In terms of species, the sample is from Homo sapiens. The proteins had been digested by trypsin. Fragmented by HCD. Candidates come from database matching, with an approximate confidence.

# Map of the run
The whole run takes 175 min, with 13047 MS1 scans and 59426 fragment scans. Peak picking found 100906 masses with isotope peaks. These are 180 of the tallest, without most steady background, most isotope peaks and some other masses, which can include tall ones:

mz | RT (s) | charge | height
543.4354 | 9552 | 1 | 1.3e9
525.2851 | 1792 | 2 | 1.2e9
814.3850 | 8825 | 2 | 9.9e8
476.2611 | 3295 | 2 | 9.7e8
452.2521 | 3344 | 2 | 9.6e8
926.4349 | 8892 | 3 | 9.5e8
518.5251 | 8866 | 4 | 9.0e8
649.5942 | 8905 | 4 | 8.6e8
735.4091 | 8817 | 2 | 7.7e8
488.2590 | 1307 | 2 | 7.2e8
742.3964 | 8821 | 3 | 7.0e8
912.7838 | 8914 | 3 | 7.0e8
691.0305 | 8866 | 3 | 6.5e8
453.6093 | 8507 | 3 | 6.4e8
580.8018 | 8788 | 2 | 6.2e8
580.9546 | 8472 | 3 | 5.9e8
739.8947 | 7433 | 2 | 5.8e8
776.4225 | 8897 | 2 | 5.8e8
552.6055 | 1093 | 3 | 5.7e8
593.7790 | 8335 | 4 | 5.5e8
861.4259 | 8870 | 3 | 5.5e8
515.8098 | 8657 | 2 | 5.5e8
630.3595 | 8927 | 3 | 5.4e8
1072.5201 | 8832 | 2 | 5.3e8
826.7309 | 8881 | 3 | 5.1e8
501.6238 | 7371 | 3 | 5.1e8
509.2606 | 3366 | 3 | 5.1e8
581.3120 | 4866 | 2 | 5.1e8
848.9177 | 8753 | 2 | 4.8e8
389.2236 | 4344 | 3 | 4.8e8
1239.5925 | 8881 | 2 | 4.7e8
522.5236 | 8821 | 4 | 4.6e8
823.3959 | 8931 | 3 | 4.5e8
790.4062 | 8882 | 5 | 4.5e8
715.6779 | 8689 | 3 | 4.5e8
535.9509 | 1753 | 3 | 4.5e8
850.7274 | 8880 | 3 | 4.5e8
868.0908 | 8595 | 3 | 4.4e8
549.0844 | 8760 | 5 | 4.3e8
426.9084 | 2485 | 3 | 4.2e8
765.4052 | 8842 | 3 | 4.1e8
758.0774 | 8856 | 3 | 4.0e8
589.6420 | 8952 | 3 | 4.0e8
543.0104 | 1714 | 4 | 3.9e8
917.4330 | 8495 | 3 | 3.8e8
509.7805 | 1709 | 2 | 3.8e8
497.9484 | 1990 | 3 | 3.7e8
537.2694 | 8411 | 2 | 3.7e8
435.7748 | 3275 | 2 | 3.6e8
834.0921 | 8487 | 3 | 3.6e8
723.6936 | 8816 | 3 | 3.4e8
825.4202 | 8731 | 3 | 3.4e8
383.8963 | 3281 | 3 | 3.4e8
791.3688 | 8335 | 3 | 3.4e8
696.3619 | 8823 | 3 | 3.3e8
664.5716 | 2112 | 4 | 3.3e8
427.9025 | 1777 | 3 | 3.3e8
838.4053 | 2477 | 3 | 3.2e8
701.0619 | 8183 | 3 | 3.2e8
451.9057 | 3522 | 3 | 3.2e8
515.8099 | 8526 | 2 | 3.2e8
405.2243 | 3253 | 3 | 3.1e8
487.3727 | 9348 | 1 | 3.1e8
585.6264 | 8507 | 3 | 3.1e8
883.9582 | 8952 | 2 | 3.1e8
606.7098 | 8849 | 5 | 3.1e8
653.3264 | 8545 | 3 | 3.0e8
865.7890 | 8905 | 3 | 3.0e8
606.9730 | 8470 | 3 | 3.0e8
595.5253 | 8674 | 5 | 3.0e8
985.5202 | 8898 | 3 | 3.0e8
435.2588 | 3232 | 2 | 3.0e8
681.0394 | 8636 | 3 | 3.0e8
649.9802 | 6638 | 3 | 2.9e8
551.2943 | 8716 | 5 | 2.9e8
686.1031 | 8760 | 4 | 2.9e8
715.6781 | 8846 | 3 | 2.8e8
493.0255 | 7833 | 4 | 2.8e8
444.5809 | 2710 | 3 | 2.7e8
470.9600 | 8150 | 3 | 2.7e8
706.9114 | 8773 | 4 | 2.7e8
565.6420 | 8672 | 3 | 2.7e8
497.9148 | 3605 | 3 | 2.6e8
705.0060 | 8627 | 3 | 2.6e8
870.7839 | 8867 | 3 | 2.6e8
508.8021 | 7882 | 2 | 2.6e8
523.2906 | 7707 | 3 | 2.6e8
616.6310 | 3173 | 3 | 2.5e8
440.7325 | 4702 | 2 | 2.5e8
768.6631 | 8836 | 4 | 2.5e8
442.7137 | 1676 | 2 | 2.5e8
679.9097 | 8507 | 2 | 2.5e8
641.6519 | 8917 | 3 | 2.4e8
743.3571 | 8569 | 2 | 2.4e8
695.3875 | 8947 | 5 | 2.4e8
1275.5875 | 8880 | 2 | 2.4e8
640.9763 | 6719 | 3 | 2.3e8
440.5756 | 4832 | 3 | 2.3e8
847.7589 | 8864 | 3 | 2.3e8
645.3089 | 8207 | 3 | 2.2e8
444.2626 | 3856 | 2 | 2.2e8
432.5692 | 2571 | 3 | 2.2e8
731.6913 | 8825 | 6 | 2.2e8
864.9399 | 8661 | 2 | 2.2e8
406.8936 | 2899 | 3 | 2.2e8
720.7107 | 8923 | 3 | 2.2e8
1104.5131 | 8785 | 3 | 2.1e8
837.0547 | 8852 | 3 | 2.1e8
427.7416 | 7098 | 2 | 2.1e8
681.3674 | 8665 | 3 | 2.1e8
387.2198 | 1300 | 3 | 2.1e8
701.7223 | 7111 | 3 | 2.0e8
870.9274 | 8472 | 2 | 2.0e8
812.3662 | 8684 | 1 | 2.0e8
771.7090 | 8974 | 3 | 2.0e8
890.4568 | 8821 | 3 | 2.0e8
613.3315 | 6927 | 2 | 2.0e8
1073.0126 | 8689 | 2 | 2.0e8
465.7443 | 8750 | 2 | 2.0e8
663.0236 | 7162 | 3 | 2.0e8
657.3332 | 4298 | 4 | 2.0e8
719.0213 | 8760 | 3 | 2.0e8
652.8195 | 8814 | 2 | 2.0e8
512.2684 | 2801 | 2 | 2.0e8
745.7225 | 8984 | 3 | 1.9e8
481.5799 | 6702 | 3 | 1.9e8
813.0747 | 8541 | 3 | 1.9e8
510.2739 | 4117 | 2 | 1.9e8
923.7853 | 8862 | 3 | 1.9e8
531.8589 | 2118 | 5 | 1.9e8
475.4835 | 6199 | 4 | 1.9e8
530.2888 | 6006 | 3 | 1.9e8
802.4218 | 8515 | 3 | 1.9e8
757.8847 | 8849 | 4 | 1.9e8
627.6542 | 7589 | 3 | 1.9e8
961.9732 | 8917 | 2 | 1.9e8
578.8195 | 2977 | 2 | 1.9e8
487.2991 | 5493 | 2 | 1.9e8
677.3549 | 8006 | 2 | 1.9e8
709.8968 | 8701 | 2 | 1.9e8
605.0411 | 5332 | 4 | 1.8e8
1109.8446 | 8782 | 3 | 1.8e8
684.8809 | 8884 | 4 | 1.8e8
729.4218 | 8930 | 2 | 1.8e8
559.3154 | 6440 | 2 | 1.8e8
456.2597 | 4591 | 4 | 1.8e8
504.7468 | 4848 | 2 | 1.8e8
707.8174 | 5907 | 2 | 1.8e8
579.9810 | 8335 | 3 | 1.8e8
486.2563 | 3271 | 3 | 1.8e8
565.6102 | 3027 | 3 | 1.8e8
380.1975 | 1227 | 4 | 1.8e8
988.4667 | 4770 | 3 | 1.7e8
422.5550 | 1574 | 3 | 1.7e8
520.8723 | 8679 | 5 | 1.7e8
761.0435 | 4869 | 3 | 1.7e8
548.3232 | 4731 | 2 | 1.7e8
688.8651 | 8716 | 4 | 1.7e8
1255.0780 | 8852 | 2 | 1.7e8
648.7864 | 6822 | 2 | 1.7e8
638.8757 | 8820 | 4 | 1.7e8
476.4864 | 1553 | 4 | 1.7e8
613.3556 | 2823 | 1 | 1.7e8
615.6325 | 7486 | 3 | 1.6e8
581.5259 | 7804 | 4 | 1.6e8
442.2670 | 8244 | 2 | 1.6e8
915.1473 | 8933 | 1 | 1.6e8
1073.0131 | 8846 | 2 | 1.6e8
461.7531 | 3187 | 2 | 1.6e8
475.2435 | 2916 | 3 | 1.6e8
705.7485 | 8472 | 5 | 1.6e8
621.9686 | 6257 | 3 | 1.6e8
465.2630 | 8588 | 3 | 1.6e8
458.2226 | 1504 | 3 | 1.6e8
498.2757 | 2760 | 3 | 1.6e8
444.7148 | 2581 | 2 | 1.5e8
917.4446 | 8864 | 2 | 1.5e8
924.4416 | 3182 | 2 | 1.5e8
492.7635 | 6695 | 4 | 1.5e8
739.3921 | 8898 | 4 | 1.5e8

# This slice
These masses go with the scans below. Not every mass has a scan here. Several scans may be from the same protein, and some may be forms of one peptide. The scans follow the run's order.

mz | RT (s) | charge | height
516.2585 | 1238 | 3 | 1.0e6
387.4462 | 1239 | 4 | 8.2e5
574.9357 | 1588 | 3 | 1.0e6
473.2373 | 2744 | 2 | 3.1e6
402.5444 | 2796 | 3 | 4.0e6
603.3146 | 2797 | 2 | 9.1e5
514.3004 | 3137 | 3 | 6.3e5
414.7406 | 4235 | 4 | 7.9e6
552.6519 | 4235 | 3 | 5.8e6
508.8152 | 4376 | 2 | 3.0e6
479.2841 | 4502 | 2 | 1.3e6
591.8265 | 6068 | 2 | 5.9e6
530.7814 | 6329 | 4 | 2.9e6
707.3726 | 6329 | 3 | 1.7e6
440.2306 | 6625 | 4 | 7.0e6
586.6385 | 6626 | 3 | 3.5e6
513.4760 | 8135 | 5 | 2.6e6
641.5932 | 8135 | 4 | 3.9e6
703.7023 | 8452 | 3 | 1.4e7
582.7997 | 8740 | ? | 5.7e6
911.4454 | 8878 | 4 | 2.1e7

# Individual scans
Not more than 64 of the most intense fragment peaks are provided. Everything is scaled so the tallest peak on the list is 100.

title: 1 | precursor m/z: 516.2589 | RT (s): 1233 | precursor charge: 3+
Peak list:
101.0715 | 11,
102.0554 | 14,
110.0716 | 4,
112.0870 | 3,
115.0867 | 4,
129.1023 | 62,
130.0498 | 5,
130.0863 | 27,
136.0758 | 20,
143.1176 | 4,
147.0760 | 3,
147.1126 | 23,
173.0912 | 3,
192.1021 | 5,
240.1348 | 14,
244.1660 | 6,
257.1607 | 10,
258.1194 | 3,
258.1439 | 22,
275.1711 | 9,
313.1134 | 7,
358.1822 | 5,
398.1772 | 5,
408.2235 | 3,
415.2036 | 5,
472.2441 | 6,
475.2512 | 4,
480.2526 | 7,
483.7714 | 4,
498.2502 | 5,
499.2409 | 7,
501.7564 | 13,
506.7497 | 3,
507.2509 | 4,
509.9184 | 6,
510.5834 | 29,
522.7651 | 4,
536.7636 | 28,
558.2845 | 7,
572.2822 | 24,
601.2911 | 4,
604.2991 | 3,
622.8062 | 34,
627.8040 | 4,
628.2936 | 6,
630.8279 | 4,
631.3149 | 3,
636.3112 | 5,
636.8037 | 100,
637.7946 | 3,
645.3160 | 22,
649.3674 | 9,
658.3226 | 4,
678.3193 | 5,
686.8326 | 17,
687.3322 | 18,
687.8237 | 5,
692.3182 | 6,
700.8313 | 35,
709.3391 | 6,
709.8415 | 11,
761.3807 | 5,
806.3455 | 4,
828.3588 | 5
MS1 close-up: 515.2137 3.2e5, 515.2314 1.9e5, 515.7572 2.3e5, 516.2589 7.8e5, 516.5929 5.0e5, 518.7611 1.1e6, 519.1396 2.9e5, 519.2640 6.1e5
Top candidate: REQLMREEAEQK (high, 99%)
Protein: Caprin-1 (CAPRIN1, Q14444)
Ions assigned: 101.0715 (Q immonium), 102.0554 (E immonium), 112.0870 (R-NH3 immonium), 129.1023 (y(1)-H2O), 130.0863 (y(1)-NH3), 147.1126 (y(1)), 257.1607 (y(2)-H2O), 258.1439 (y(2)-NH3), 275.1711 (y(2)), 472.2441 (b(7)++), 475.2512 (y(4)), 510.5834 (prec-NH3+++), 536.7636 (b(8)++), 558.2845 (y(9)-H2O++), 572.2822 (b(9)++), 604.2991 (y(5)), 622.8062 (y(10)-NH3++), 627.8040 (b(10)-H2O++), 628.2936 (b(10)-NH3++), 631.3149 (y(10)++), 636.8037 (b(10)++), 686.8326 (y(11)-H2O++), 687.3322 (y(11)-H2O++ iso1), 692.3182 (b(11)-NH3++), 700.8313 (b(11)++)

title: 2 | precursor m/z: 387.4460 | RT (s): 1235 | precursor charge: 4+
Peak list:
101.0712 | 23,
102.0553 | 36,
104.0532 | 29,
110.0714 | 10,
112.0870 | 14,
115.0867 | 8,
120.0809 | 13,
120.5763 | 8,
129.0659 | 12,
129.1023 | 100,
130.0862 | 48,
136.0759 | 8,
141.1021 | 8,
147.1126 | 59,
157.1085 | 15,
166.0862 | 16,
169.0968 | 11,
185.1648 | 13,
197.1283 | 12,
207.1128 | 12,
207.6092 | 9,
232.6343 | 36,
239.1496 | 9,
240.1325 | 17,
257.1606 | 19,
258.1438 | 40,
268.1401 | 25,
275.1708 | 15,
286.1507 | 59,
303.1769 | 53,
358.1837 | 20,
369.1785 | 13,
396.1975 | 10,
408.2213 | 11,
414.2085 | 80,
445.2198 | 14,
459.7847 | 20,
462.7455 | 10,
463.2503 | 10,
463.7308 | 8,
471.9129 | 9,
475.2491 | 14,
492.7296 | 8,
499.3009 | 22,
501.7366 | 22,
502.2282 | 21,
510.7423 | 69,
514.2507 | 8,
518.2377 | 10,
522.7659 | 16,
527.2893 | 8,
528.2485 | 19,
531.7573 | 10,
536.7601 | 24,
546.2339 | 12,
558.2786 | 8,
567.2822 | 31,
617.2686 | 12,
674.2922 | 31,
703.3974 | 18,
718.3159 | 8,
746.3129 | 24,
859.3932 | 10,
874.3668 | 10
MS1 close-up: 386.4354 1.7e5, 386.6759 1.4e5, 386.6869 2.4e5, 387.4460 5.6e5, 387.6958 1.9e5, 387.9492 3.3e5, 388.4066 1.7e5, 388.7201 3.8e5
Same neutral mass as scan 1, in a different charge state and at about the same time. The peaks in common include scan 1's b(8)++, y(1), y(2) and y(4).
Top candidate: REQLMREEAEQK (high, 99%)
Protein: Caprin-1 (CAPRIN1, Q14444)
Ions assigned: 101.0712 (Q immonium), 102.0553 (E immonium), 104.0532 (M immonium), 112.0870 (R-NH3 immonium), 129.1023 (y(1)-H2O), 130.0862 (y(1)-NH3), 147.1126 (y(1)), 207.6092 (b(3)++), 257.1606 (y(2)-H2O), 258.1438 (y(2)-NH3), 268.1401 (b(2)-H2O), 275.1708 (y(2)), 286.1507 (b(2)), 396.1975 (b(3)-H2O), 414.2085 (b(3)), 445.2198 (y(7)++), 463.7308 (b(7)-NH3++), 475.2491 (y(4)), 499.3009 (a(4)), 501.7366 (y(8)-H2O++), 502.2282 (y(8)-NH3++), 510.7423 (y(8)++), 527.2893 (b(4)), 528.2485 (b(8)-NH3++), 536.7601 (b(8)++), 546.2339 (internal-MREE), 558.2786 (y(9)-H2O++), 567.2822 (y(9)++)

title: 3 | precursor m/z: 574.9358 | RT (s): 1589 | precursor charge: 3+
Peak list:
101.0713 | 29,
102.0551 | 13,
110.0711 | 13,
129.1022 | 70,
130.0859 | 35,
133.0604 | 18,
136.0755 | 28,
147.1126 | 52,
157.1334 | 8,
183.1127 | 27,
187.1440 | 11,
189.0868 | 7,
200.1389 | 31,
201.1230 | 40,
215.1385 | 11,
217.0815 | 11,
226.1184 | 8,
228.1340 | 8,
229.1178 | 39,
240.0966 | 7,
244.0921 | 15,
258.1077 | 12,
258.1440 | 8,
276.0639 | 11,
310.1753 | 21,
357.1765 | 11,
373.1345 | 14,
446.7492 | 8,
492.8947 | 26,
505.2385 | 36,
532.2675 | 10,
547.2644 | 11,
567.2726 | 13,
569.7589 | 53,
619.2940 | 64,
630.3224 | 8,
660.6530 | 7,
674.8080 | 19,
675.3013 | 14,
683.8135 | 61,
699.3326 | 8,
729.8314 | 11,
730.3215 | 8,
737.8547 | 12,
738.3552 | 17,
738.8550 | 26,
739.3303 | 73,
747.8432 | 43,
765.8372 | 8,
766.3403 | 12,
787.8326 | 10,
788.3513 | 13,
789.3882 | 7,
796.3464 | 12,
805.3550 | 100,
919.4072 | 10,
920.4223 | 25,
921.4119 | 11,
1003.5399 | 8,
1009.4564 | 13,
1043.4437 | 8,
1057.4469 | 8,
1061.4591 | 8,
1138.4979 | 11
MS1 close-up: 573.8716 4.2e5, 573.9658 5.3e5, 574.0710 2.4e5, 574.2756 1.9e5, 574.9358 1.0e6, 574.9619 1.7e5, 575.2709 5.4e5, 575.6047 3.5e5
Top candidate: LDQEVEGGRGDEQYK (high, 99%)
Protein: Dedicator of cytokinesis protein 5 (DOCK5, Q9H7D0)
Ions assigned: 101.0713 (Q immonium), 102.0551 (E immonium), 129.1022 (y(1)-H2O), 130.0859 (y(1)-NH3), 136.0755 (Y immonium), 147.1126 (y(1)), 201.1230 (a(2)), 229.1178 (b(2)), 240.0966 (internal-QE-H2O), 244.0921 (internal-DQ), 258.1077 (internal-QE), 310.1753 (y(2)), 357.1765 (b(3)), 373.1345 (internal-DQE), 505.2385 (y(9)++), 567.2726 (y(4)), 569.7589 (y(10)++), 619.2940 (y(11)++), 674.8080 (y(12)-H2O++), 675.3013 (y(12)-NH3++), 683.8135 (y(12)++), 739.3303 (y(6)), 747.8432 (y(13)++), 796.3464 (y(14)-H2O++), 805.3550 (y(14)++)

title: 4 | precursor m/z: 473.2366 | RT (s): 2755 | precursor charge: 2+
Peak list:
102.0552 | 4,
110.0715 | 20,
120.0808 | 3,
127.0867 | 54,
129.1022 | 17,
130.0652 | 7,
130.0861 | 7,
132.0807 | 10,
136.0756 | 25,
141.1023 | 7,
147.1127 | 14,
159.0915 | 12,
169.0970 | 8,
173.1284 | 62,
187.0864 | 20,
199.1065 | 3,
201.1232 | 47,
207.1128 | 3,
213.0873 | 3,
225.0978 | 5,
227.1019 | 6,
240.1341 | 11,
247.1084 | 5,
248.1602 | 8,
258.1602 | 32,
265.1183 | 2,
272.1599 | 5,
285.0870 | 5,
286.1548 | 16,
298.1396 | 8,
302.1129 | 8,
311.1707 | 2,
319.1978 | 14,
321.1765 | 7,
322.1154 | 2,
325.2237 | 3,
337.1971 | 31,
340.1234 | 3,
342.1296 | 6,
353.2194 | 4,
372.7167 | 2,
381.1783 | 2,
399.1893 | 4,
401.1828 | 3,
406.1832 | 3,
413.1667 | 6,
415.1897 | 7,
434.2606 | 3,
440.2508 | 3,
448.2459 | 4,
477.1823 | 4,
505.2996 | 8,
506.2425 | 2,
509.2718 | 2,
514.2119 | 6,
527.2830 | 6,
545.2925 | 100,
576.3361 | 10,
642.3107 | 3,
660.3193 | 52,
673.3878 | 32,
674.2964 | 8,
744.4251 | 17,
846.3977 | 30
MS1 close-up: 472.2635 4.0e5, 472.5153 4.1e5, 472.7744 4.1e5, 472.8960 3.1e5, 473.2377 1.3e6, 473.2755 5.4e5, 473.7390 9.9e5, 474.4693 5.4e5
Top candidate: VWDPEATK (high, 99%)
Protein: Dihydropyrimidinase-related protein 5 (DPYSL5, Q9BPU6)
Ions assigned: 102.0552 (E immonium), 129.1022 (y(1)-H2O), 130.0861 (y(1)-NH3), 147.1127 (y(1)), 159.0915 (W immonium), 248.1602 (y(2)), 258.1602 (a(2)), 286.1548 (b(2)), 298.1396 (internal-PEA), 319.1978 (y(3)), 342.1296 (internal-DPE), 399.1893 (internal-PEAT), 401.1828 (b(3)), 413.1667 (internal-DPEA), 415.1897 (y(7)-NH3++), 527.2830 (y(5)-H2O), 545.2925 (y(5)), 642.3107 (y(6)-H2O), 660.3193 (y(6)), 846.3977 (y(7))

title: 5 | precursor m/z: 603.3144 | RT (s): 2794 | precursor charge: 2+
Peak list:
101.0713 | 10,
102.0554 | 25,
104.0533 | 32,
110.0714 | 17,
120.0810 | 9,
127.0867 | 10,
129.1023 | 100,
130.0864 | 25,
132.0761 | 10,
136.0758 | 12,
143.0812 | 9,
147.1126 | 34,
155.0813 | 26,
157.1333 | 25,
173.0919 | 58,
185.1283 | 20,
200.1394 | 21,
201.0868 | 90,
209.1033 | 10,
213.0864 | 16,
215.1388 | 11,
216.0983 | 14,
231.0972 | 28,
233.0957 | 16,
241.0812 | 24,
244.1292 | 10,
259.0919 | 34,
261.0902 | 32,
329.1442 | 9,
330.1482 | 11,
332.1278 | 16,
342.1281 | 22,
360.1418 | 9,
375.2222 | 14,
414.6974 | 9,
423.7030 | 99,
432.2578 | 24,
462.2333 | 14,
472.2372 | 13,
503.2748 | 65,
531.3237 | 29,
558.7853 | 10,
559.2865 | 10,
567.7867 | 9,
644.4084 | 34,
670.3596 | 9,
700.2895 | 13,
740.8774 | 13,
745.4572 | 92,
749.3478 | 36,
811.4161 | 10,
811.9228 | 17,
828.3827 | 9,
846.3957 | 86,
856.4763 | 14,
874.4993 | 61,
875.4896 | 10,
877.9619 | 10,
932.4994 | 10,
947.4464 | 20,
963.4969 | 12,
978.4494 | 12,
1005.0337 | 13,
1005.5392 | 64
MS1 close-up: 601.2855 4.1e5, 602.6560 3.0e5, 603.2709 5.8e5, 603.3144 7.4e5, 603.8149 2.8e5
Top candidate: AEMETLVREK (high, 99%)
Protein: Dihydropyrimidinase-related protein 5 (DPYSL5, Q9BPU6)
Ions assigned: 102.0554 (E immonium), 104.0533 (M immonium), 129.1023 (y(1)-H2O), 130.0864 (y(1)-NH3), 147.1126 (y(1)), 173.0919 (a(2)), 201.0868 (b(2)), 213.0864 (internal-ET-H2O), 215.1388 (internal-TL), 231.0972 (internal-ET), 233.0957 (internal-EM-CO), 261.0902 (internal-EM), 332.1278 (b(3)), 432.2578 (y(3)), 503.2748 (y(8)++), 531.3237 (y(4)), 558.7853 (y(9)-H2O++), 559.2865 (y(9)-NH3++), 644.4084 (y(5)), 745.4572 (y(6)), 874.4993 (y(7)), 1005.5392 (y(8))

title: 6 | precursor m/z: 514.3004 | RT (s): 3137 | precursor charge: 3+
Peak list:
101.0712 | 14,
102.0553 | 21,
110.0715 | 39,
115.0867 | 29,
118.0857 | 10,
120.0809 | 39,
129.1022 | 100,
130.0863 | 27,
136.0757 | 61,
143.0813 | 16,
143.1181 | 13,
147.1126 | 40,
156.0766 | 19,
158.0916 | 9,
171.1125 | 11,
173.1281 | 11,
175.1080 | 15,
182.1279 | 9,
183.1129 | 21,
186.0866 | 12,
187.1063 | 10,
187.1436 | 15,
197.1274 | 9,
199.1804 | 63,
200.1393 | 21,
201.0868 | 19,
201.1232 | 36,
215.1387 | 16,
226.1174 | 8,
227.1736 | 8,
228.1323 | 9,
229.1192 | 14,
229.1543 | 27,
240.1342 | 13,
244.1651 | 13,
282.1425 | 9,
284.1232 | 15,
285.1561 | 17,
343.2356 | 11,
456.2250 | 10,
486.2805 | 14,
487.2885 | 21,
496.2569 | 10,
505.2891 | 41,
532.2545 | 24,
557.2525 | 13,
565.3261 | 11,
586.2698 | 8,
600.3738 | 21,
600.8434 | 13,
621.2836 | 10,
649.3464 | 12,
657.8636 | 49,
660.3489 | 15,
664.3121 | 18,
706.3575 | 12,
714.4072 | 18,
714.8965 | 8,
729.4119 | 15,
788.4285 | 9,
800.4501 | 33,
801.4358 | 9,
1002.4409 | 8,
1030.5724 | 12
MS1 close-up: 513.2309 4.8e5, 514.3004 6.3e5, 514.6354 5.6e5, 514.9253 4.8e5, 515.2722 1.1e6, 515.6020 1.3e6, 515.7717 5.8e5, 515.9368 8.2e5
Top candidate: LINAVELKKPQC[+57.0215]K (high, 99%)
Protein: Methionine--tRNA ligase, cytoplasmic (MARS1, P56192)
Ions assigned: 101.0712 (Q immonium), 102.0553 (E immonium), 129.1022 (y(1)-H2O), 130.0863 (y(1)-NH3), 147.1126 (y(1)), 199.1804 (a(2)), 227.1736 (b(2)), 285.1561 (internal-NAV), 532.2545 (y(4)), 565.3261 (y(9)++), 600.8434 (y(10)++), 649.3464 (y(11)-NH3++), 657.8636 (y(11)++), 660.3489 (y(5)), 714.4072 (y(12)++), 1030.5724 (y(8))

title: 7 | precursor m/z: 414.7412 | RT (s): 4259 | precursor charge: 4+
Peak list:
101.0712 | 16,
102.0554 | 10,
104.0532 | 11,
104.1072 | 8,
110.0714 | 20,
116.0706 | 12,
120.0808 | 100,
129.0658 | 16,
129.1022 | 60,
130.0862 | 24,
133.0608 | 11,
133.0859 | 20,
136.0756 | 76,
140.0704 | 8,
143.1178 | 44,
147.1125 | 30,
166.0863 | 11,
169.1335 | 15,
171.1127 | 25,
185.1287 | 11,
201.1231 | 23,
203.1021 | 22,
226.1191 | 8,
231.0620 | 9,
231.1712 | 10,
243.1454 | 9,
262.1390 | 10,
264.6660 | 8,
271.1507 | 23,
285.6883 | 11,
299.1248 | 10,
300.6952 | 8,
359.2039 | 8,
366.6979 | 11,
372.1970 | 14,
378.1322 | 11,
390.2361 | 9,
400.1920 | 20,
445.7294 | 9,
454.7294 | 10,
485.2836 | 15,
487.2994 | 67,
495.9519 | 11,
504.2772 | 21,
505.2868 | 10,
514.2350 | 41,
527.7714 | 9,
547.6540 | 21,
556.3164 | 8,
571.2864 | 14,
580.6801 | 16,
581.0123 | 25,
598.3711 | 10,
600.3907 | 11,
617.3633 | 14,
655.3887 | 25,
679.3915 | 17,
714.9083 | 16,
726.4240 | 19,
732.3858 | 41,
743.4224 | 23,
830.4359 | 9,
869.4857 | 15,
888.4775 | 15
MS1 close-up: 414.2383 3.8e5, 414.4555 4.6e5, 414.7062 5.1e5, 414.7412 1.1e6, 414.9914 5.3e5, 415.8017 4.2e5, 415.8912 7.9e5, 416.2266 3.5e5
Top candidate: VAGASRIIGVDINKDK (high, 99%)
Protein: Alcohol dehydrogenase class-3 (ADH5, P11766)
Ions assigned: 129.1022 (y(1)-H2O), 130.0862 (y(1)-NH3), 143.1178 (a(2)), 147.1125 (y(1)), 171.1127 (b(2)), 262.1390 (y(2)), 366.6979 (y(6)++), 372.1970 (internal-GASR), 390.2361 (y(3)), 495.9519 (y(14)+++), 504.2772 (y(4)), 617.3633 (y(5)), 655.3887 (b(7)), 679.3915 (y(12)++), 714.9083 (y(13)++), 732.3858 (y(6)), 743.4224 (y(14)++), 888.4775 (y(8))

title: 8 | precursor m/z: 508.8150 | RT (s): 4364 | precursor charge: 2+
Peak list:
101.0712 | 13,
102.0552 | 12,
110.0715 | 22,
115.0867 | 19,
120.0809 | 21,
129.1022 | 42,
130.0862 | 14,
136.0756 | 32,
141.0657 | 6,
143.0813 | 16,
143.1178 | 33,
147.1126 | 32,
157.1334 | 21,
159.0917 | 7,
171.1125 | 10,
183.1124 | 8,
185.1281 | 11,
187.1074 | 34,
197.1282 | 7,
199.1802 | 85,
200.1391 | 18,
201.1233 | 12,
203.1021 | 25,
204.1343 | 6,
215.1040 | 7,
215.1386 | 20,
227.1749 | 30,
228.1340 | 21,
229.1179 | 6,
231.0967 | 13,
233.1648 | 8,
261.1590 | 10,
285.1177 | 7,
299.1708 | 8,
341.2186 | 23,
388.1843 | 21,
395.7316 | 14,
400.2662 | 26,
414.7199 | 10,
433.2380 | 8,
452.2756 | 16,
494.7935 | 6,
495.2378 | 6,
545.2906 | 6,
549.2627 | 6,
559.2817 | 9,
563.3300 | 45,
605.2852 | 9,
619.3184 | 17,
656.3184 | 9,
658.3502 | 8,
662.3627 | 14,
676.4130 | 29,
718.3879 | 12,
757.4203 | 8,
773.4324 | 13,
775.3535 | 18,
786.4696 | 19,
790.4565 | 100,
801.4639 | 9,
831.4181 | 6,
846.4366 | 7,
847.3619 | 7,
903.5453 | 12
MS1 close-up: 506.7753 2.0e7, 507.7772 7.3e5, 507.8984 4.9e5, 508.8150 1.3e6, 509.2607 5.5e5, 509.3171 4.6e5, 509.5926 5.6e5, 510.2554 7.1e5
Top candidate: LLNLYPRK (high, 99%)
Protein: Dihydropyrimidinase-related protein 5 (DPYSL5, Q9BPU6)
Ions assigned: 129.1022 (y(1)-H2O), 130.0862 (y(1)-NH3), 136.0756 (Y immonium), 147.1126 (y(1)), 199.1802 (a(2)), 200.1391 (internal-LN-CO), 227.1749 (b(2)), 228.1340 (internal-LN), 341.2186 (b(3)), 395.7316 (y(6)++), 400.2662 (y(3)), 452.2756 (y(7)++), 563.3300 (y(4)), 676.4130 (y(5)), 773.4324 (y(6)-NH3), 790.4565 (y(6)), 903.5453 (y(7))

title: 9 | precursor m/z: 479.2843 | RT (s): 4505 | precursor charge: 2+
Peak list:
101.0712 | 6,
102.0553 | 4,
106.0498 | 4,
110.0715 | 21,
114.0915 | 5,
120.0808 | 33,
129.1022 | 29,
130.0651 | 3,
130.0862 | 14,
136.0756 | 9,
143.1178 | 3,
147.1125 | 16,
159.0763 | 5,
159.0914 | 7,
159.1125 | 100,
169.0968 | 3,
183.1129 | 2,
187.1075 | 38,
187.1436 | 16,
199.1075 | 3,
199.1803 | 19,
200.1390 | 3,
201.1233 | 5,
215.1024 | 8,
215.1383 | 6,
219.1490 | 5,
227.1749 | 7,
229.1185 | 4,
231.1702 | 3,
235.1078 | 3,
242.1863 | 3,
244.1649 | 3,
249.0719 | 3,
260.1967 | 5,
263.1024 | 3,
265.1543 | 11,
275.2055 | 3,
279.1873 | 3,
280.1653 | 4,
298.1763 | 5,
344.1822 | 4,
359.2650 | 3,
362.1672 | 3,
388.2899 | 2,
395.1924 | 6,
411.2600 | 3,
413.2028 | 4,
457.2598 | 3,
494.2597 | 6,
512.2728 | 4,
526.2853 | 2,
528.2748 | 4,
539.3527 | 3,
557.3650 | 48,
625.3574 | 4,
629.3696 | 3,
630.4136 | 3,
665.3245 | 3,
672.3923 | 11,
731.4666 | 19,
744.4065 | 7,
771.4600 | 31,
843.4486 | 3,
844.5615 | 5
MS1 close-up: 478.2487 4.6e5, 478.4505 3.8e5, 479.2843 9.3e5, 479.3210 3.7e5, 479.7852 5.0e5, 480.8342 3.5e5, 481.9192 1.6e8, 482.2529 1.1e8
Top candidate: SVVDPTVLK (high, 99%)
Protein: Clavesin-2 (CLVS2, Q5SYC1)
Ions assigned: 129.1022 (y(1)-H2O), 130.0862 (y(1)-NH3), 147.1125 (y(1)), 159.1125 (a(2)), 169.0968 (b(2)-H2O), 183.1129 (internal-TV-H2O), 187.1075 (b(2)), 199.1075 (internal-PT), 201.1233 (internal-TV), 215.1024 (internal-VD), 242.1863 (y(2)-H2O), 260.1967 (y(2)), 279.1873 (y(5)++), 280.1653 (internal-PTV-H2O), 298.1763 (internal-PTV), 359.2650 (y(3)), 411.2600 (internal-PTVL), 413.2028 (internal-VDPT), 539.3527 (y(5)-H2O), 557.3650 (y(5)), 672.3923 (y(6)), 771.4600 (y(7))

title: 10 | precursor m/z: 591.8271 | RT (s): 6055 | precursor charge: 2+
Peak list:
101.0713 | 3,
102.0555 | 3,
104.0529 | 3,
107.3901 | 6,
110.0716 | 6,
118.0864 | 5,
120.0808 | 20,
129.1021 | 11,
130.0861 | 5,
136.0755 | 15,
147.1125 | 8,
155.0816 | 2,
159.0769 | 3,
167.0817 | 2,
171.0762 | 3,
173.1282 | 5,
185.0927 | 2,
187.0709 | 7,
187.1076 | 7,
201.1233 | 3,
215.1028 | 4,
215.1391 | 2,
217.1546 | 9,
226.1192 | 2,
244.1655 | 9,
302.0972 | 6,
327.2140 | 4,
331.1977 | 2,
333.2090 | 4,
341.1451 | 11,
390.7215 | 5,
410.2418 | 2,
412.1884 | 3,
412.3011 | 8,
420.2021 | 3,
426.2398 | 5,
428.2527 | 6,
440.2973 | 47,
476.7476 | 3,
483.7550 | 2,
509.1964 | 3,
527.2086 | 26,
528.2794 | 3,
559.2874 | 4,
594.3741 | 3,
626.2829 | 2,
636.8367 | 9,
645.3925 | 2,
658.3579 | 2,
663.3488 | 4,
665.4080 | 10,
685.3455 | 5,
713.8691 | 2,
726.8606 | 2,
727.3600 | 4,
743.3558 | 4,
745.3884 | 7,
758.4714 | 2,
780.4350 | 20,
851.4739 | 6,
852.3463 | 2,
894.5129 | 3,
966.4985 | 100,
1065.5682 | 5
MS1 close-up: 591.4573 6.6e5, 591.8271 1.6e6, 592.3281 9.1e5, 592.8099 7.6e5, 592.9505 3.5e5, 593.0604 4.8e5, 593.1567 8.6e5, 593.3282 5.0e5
Top candidate: GRIIPGADADVV (high, 99%)
Protein: Dihydropyrimidinase-related protein 5 (DPYSL5, Q9BPU6)
Ions assigned: 118.0864 (y(1)), 155.0816 (internal-PG), 159.0769 (internal-AD-CO), 187.0709 (internal-AD), 187.1076 (internal-DV-CO), 215.1028 (internal-DV), 217.1546 (y(2)), 226.1192 (internal-PGA), 302.0972 (internal-DAD), 327.2140 (b(3)), 333.2090 (b(7)++), 341.1451 (internal-PGAD), 390.7215 (b(8)++), 412.3011 (a(4)), 426.2398 (b(9)++), 440.2973 (b(4)), 483.7550 (b(10)++), 527.2086 (internal-PGADAD), 594.3741 (b(6)), 665.4080 (b(7)), 743.3558 (y(8)), 780.4350 (b(8)), 851.4739 (b(9)), 966.4985 (b(10)), 1065.5682 (b(11))

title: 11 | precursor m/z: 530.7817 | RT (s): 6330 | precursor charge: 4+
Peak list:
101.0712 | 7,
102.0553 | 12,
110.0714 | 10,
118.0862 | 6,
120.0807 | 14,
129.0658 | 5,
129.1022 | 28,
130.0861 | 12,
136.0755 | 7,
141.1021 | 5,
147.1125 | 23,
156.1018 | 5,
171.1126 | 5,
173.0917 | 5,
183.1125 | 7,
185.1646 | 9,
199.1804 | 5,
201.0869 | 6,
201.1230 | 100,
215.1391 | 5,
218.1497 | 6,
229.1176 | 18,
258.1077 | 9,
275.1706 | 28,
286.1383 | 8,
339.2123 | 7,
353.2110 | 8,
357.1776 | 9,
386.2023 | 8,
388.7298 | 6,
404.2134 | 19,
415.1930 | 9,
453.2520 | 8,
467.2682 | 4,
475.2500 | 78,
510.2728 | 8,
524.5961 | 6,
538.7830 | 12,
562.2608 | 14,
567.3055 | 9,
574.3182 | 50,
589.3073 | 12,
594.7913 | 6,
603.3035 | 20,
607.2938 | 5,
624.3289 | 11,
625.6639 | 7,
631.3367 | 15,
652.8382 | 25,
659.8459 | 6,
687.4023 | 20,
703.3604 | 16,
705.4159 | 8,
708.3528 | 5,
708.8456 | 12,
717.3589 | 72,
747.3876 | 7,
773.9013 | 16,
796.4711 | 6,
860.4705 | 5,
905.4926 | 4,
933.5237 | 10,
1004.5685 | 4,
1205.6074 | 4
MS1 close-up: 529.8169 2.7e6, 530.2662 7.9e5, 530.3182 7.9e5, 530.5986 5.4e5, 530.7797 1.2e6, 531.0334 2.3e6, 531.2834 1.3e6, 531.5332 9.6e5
Top candidate: DIGAIARVHAENGELVAEGAK (high, 99%)
Protein: Dihydropyrimidinase-related protein 5 (DPYSL5, Q9BPU6)
Ions assigned: 101.0712 (internal-GA-CO), 102.0553 (E immonium), 110.0714 (H immonium), 129.0658 (internal-GA), 129.1022 (y(1)-H2O), 130.0861 (y(1)-NH3), 147.1125 (y(1)), 171.1126 (internal-IG), 173.0917 (internal-AE-CO), 201.0869 (internal-AE), 201.1230 (a(2)), 218.1497 (y(2)), 229.1176 (b(2)), 258.1077 (internal-AEG), 275.1706 (y(3)), 286.1383 (b(3)), 357.1776 (b(4)), 386.2023 (y(4)-H2O), 404.2134 (y(4)), 467.2682 (b(9)++), 475.2500 (y(5)), 567.3055 (b(11)++), 574.3182 (y(6)), 624.3289 (b(12)++), 631.3367 (y(19)+++), 652.8382 (b(13)++), 687.4023 (y(7)), 703.3604 (y(14)-H2O++), 708.3528 (b(14)-H2O++), 708.8456 (b(14)-NH3++), 717.3589 (b(14)++), 773.9013 (b(15)++), 796.4711 (b(8)), 933.5237 (b(9)), 1004.5685 (b(10))

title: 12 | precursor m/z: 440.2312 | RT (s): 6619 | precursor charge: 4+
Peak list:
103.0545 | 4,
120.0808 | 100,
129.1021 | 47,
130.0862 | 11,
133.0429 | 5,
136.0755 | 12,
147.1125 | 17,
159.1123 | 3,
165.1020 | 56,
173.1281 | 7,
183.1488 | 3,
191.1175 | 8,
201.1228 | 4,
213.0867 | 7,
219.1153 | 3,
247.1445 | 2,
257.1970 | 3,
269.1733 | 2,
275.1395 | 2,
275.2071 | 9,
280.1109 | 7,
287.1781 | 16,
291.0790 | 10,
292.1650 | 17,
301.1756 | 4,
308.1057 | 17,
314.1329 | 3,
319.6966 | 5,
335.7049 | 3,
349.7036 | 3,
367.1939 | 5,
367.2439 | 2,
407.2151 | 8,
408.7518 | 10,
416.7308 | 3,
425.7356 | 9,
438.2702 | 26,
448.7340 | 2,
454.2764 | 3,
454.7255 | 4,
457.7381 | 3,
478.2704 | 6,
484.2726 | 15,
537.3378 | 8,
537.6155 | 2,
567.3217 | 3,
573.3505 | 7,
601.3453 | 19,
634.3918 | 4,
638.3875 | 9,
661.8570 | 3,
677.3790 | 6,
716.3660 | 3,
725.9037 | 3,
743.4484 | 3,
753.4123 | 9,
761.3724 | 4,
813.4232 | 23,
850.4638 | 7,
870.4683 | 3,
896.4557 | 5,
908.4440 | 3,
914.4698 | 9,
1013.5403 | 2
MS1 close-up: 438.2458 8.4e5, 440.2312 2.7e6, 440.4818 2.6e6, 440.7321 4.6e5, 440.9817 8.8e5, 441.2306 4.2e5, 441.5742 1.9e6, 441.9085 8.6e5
Top candidate: FC[+57.0215]PLRSFPDTVYKK (high, 99%)
Protein: Dihydropyrimidinase-related protein 5 (DPYSL5, Q9BPU6)
Ions assigned: 120.0808 (F immonium), 129.1021 (y(1)-H2O), 130.0862 (y(1)-NH3), 133.0429 (C(cam) immonium), 136.0755 (Y immonium), 147.1125 (y(1)), 173.1281 (internal-TV-CO), 201.1228 (internal-TV), 213.0867 (internal-PD), 257.1970 (y(2)-H2O), 269.1733 (y(4)++), 275.2071 (y(2)), 280.1109 (a(2)), 292.1650 (internal-YK), 308.1057 (b(2)), 314.1329 (internal-PDT), 319.6966 (y(5)++), 367.2439 (internal-PLR), 416.7308 (y(7)-H2O++), 425.7356 (y(7)++), 438.2702 (y(3)), 454.2764 (internal-PLRS), 454.7255 (b(7)++), 484.2726 (y(12)+++), 537.3378 (y(4)), 537.6155 (y(13)+++), 601.3453 (internal-PLRSF), 638.3875 (y(5)), 677.3790 (y(11)++), 725.9037 (y(12)++), 753.4123 (y(6)), 761.3724 (b(6)), 850.4638 (y(7)), 908.4440 (b(7))

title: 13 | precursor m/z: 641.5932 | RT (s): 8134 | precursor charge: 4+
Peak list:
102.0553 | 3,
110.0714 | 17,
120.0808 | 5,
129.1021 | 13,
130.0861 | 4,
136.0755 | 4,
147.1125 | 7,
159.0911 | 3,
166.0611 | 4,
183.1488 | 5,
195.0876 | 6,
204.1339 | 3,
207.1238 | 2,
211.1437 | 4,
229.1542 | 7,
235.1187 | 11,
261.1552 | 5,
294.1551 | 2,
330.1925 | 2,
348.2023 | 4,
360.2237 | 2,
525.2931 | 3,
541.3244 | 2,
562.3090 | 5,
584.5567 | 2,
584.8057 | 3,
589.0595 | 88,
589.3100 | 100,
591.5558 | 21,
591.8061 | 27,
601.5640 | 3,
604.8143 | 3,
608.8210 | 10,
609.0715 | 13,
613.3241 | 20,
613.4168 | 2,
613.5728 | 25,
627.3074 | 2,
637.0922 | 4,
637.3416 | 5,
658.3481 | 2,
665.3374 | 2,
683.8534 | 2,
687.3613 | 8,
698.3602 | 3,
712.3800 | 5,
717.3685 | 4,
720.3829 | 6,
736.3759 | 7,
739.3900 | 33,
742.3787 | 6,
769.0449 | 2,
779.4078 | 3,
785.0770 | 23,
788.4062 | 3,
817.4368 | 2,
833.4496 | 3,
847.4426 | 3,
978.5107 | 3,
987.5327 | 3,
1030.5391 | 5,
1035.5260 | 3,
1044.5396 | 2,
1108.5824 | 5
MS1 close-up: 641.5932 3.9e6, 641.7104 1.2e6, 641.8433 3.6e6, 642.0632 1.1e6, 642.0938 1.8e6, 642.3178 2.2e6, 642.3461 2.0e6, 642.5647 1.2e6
Top candidate: IPHGVSGVQDRMSVIWERGVVGGK (high, 99%)
Protein: Dihydropyrimidinase-related protein 5 (DPYSL5, Q9BPU6)
Ions assigned: 102.0553 (E immonium), 110.0714 (H immonium), 129.1021 (y(1)-H2O), 130.0861 (y(1)-NH3), 147.1125 (y(1)), 159.0911 (W immonium), 183.1488 (a(2)), 204.1339 (y(2)), 211.1437 (b(2)), 261.1552 (y(3)), 294.1551 (internal-HGV), 330.1925 (b(3)-H2O), 348.2023 (b(3)), 360.2237 (y(4)), 525.2931 (y(14)+++), 589.0595 (y(22)++++), 589.3100 (y(22)++++ iso1), 613.3241 (y(23)++++), 613.5728 (y(23)++++ iso1), 637.0922 (prec-H2O++++), 637.3416 (prec-NH3++++), 658.3481 (y(18)+++), 687.3613 (y(19)+++), 720.3829 (y(20)+++), 739.3900 (y(21)+++), 785.0770 (y(22)+++), 978.5107 (y(18)-NH3++), 987.5327 (y(9)), 1030.5391 (y(19)++), 1108.5824 (y(21)++)

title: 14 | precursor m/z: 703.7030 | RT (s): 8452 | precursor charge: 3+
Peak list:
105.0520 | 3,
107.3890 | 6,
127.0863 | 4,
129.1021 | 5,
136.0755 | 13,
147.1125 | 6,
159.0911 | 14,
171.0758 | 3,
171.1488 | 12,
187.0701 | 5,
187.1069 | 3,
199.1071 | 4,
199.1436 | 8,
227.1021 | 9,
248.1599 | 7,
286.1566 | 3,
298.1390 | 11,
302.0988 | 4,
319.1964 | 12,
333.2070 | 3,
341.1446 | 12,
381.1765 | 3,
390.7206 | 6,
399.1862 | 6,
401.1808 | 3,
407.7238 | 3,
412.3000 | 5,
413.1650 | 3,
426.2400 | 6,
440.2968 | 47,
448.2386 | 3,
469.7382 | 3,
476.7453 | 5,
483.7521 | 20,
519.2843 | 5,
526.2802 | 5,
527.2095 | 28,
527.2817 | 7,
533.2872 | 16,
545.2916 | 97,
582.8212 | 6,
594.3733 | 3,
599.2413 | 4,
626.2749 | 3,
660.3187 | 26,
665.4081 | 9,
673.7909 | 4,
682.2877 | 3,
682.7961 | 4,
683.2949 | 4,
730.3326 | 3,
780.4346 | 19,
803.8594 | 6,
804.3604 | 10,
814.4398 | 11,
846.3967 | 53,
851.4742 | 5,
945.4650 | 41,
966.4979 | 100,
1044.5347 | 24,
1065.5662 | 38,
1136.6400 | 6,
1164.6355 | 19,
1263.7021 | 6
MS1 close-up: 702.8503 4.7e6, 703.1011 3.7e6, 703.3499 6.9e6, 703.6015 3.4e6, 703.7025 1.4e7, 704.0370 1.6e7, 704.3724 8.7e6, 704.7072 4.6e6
Against scan 10, this peptide measures about 926.45 Da heavier. Recurring here: that scan's b(7)++, b(8), b(8)++, b(9), b(9)++, b(10), b(10)++ and b(11). Moved by the same mass: scan 10's y(1) to 1044.5347 (y(9) here).
Top candidate: GRIIPGADADVVVWDPEATK (high, 99%)
Protein: Dihydropyrimidinase-related protein 5 (DPYSL5, Q9BPU6)
Ions assigned: 129.1021 (y(1)-H2O), 147.1125 (y(1)), 159.0911 (W immonium), 171.1488 (internal-VV-CO), 187.0701 (internal-AD), 199.1071 (internal-PE-CO), 199.1436 (internal-VV), 227.1021 (internal-PE), 248.1599 (y(2)), 286.1566 (internal-VW), 298.1390 (internal-PEA), 302.0988 (internal-DAD), 319.1964 (y(3)), 333.2070 (b(7)++), 341.1446 (internal-PGAD), 390.7206 (b(8)++), 399.1862 (internal-PEAT), 401.1808 (internal-VWD), 412.3000 (a(4)), 413.1650 (internal-DPEA), 426.2400 (b(9)++), 440.2968 (b(4)), 448.2386 (y(4)), 483.7521 (b(10)++), 527.2095 (internal-PGADAD), 527.2817 (y(5)-H2O), 533.2872 (b(11)++), 545.2916 (y(5)), 582.8212 (b(12)++), 594.3733 (b(6)), 660.3187 (y(6)), 665.4081 (b(7)), 780.4346 (b(8)), 846.3967 (y(7)), 851.4742 (b(9)), 945.4650 (y(8)), 966.4979 (b(10)), 1044.5347 (y(9)), 1065.5662 (b(11)), 1136.6400 (a(12)), 1164.6355 (b(12)), 1263.7021 (b(13))

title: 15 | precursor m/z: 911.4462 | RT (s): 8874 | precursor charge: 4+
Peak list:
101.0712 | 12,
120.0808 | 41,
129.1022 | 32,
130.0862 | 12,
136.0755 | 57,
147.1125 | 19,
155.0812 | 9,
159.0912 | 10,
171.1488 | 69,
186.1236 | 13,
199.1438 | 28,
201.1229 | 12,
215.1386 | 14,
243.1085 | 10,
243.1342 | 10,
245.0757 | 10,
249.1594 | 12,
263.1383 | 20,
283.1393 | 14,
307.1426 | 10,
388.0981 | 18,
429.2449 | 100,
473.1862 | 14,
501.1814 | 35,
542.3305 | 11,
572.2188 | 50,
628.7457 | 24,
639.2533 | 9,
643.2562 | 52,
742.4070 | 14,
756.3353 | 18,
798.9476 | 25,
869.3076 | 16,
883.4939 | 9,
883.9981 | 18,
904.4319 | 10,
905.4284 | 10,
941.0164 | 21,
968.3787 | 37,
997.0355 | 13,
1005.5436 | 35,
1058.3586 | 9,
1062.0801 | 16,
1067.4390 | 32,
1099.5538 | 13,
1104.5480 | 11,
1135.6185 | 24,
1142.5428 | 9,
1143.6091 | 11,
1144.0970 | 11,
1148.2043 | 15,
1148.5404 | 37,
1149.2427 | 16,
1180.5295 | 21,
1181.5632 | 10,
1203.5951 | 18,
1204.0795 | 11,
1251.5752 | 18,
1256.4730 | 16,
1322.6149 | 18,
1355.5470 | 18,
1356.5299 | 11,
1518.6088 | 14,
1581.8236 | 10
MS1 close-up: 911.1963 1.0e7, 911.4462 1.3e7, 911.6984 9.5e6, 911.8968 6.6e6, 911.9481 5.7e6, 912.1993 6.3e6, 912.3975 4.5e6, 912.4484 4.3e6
Top candidate: VVNDDC[+57.0215]THEADVYIENGIIQQVGRELMIPGGAK with an M+2 precursor (fairly high, 90%)
Protein: Dihydropyrimidinase-related protein 5 (DPYSL5, Q9BPU6)
Ions assigned: 101.0712 (Q immonium), 129.1022 (y(1)-H2O), 130.0862 (y(1)-NH3), 136.0755 (Y immonium), 147.1125 (y(1)), 155.0812 (internal-PG), 171.1488 (a(2)), 199.1438 (b(2)), 201.1229 (y(2)-NH3), 215.1386 (internal-IE-CO), 243.1342 (internal-IE), 263.1383 (internal-VY), 283.1393 (internal-PGGA), 429.2449 (y(5)), 542.3305 (y(6)), 628.7457 (b(11)++), 742.4070 (y(14)++), 798.9476 (y(15)++), 883.9981 (y(17)++), 941.0164 (y(18)++), 997.0355 (y(19)-NH3++), 1005.5436 (y(19)++), 1062.0801 (y(20)++), 1143.6091 (y(21)++), 1148.2043 (y(31)+++), 1148.5404 (y(31)+++ iso1), 1256.4730 (b(11)), 1355.5470 (b(12)), 1518.6088 (b(13))

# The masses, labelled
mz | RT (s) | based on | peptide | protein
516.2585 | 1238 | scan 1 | REQLMREEAEQK | CAPRIN1
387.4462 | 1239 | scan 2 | REQLMREEAEQK | CAPRIN1
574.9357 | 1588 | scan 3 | LDQEVEGGRGDEQYK | DOCK5
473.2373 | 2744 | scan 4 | VWDPEATK | DPYSL5
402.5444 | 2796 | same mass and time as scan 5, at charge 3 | AEMETLVREK | DPYSL5
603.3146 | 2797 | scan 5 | AEMETLVREK | DPYSL5
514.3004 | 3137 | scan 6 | LINAVELKKPQC[+57.0215]K | MARS1
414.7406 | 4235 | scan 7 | VAGASRIIGVDINKDK | ADH5
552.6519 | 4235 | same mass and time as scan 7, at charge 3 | VAGASRIIGVDINKDK | ADH5
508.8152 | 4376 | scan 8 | LLNLYPRK | DPYSL5
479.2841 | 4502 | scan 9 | SVVDPTVLK | CLVS2
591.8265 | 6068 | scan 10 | GRIIPGADADVV | DPYSL5
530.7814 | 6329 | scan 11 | DIGAIARVHAENGELVAEGAK | DPYSL5
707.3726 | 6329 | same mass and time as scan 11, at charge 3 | DIGAIARVHAENGELVAEGAK | DPYSL5
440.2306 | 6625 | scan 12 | FC[+57.0215]PLRSFPDTVYKK | DPYSL5
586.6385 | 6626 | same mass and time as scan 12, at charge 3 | FC[+57.0215]PLRSFPDTVYKK | DPYSL5
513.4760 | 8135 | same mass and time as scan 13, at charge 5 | IPHGVSGVQDRMSVIWERGVVGGK | DPYSL5
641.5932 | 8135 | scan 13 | IPHGVSGVQDRMSVIWERGVVGGK | DPYSL5
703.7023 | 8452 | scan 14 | GRIIPGADADVVVWDPEATK | DPYSL5
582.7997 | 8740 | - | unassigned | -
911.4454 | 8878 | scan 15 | VVNDDC[+57.0215]THEADVYIENGIIQQVGRELMIPGGAK with an M+2 precursor | DPYSL5

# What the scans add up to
- Scans 4, 5, 8, 10, 11, 12, 13, 14 and 15: 9 peptides of Dihydropyrimidinase-related protein 5 (DPYSL5, Q9BPU6). These scans cover residues 17-49, 143-152, 183-203, 344-367, 384-411 and 461-474 of its 564 residues.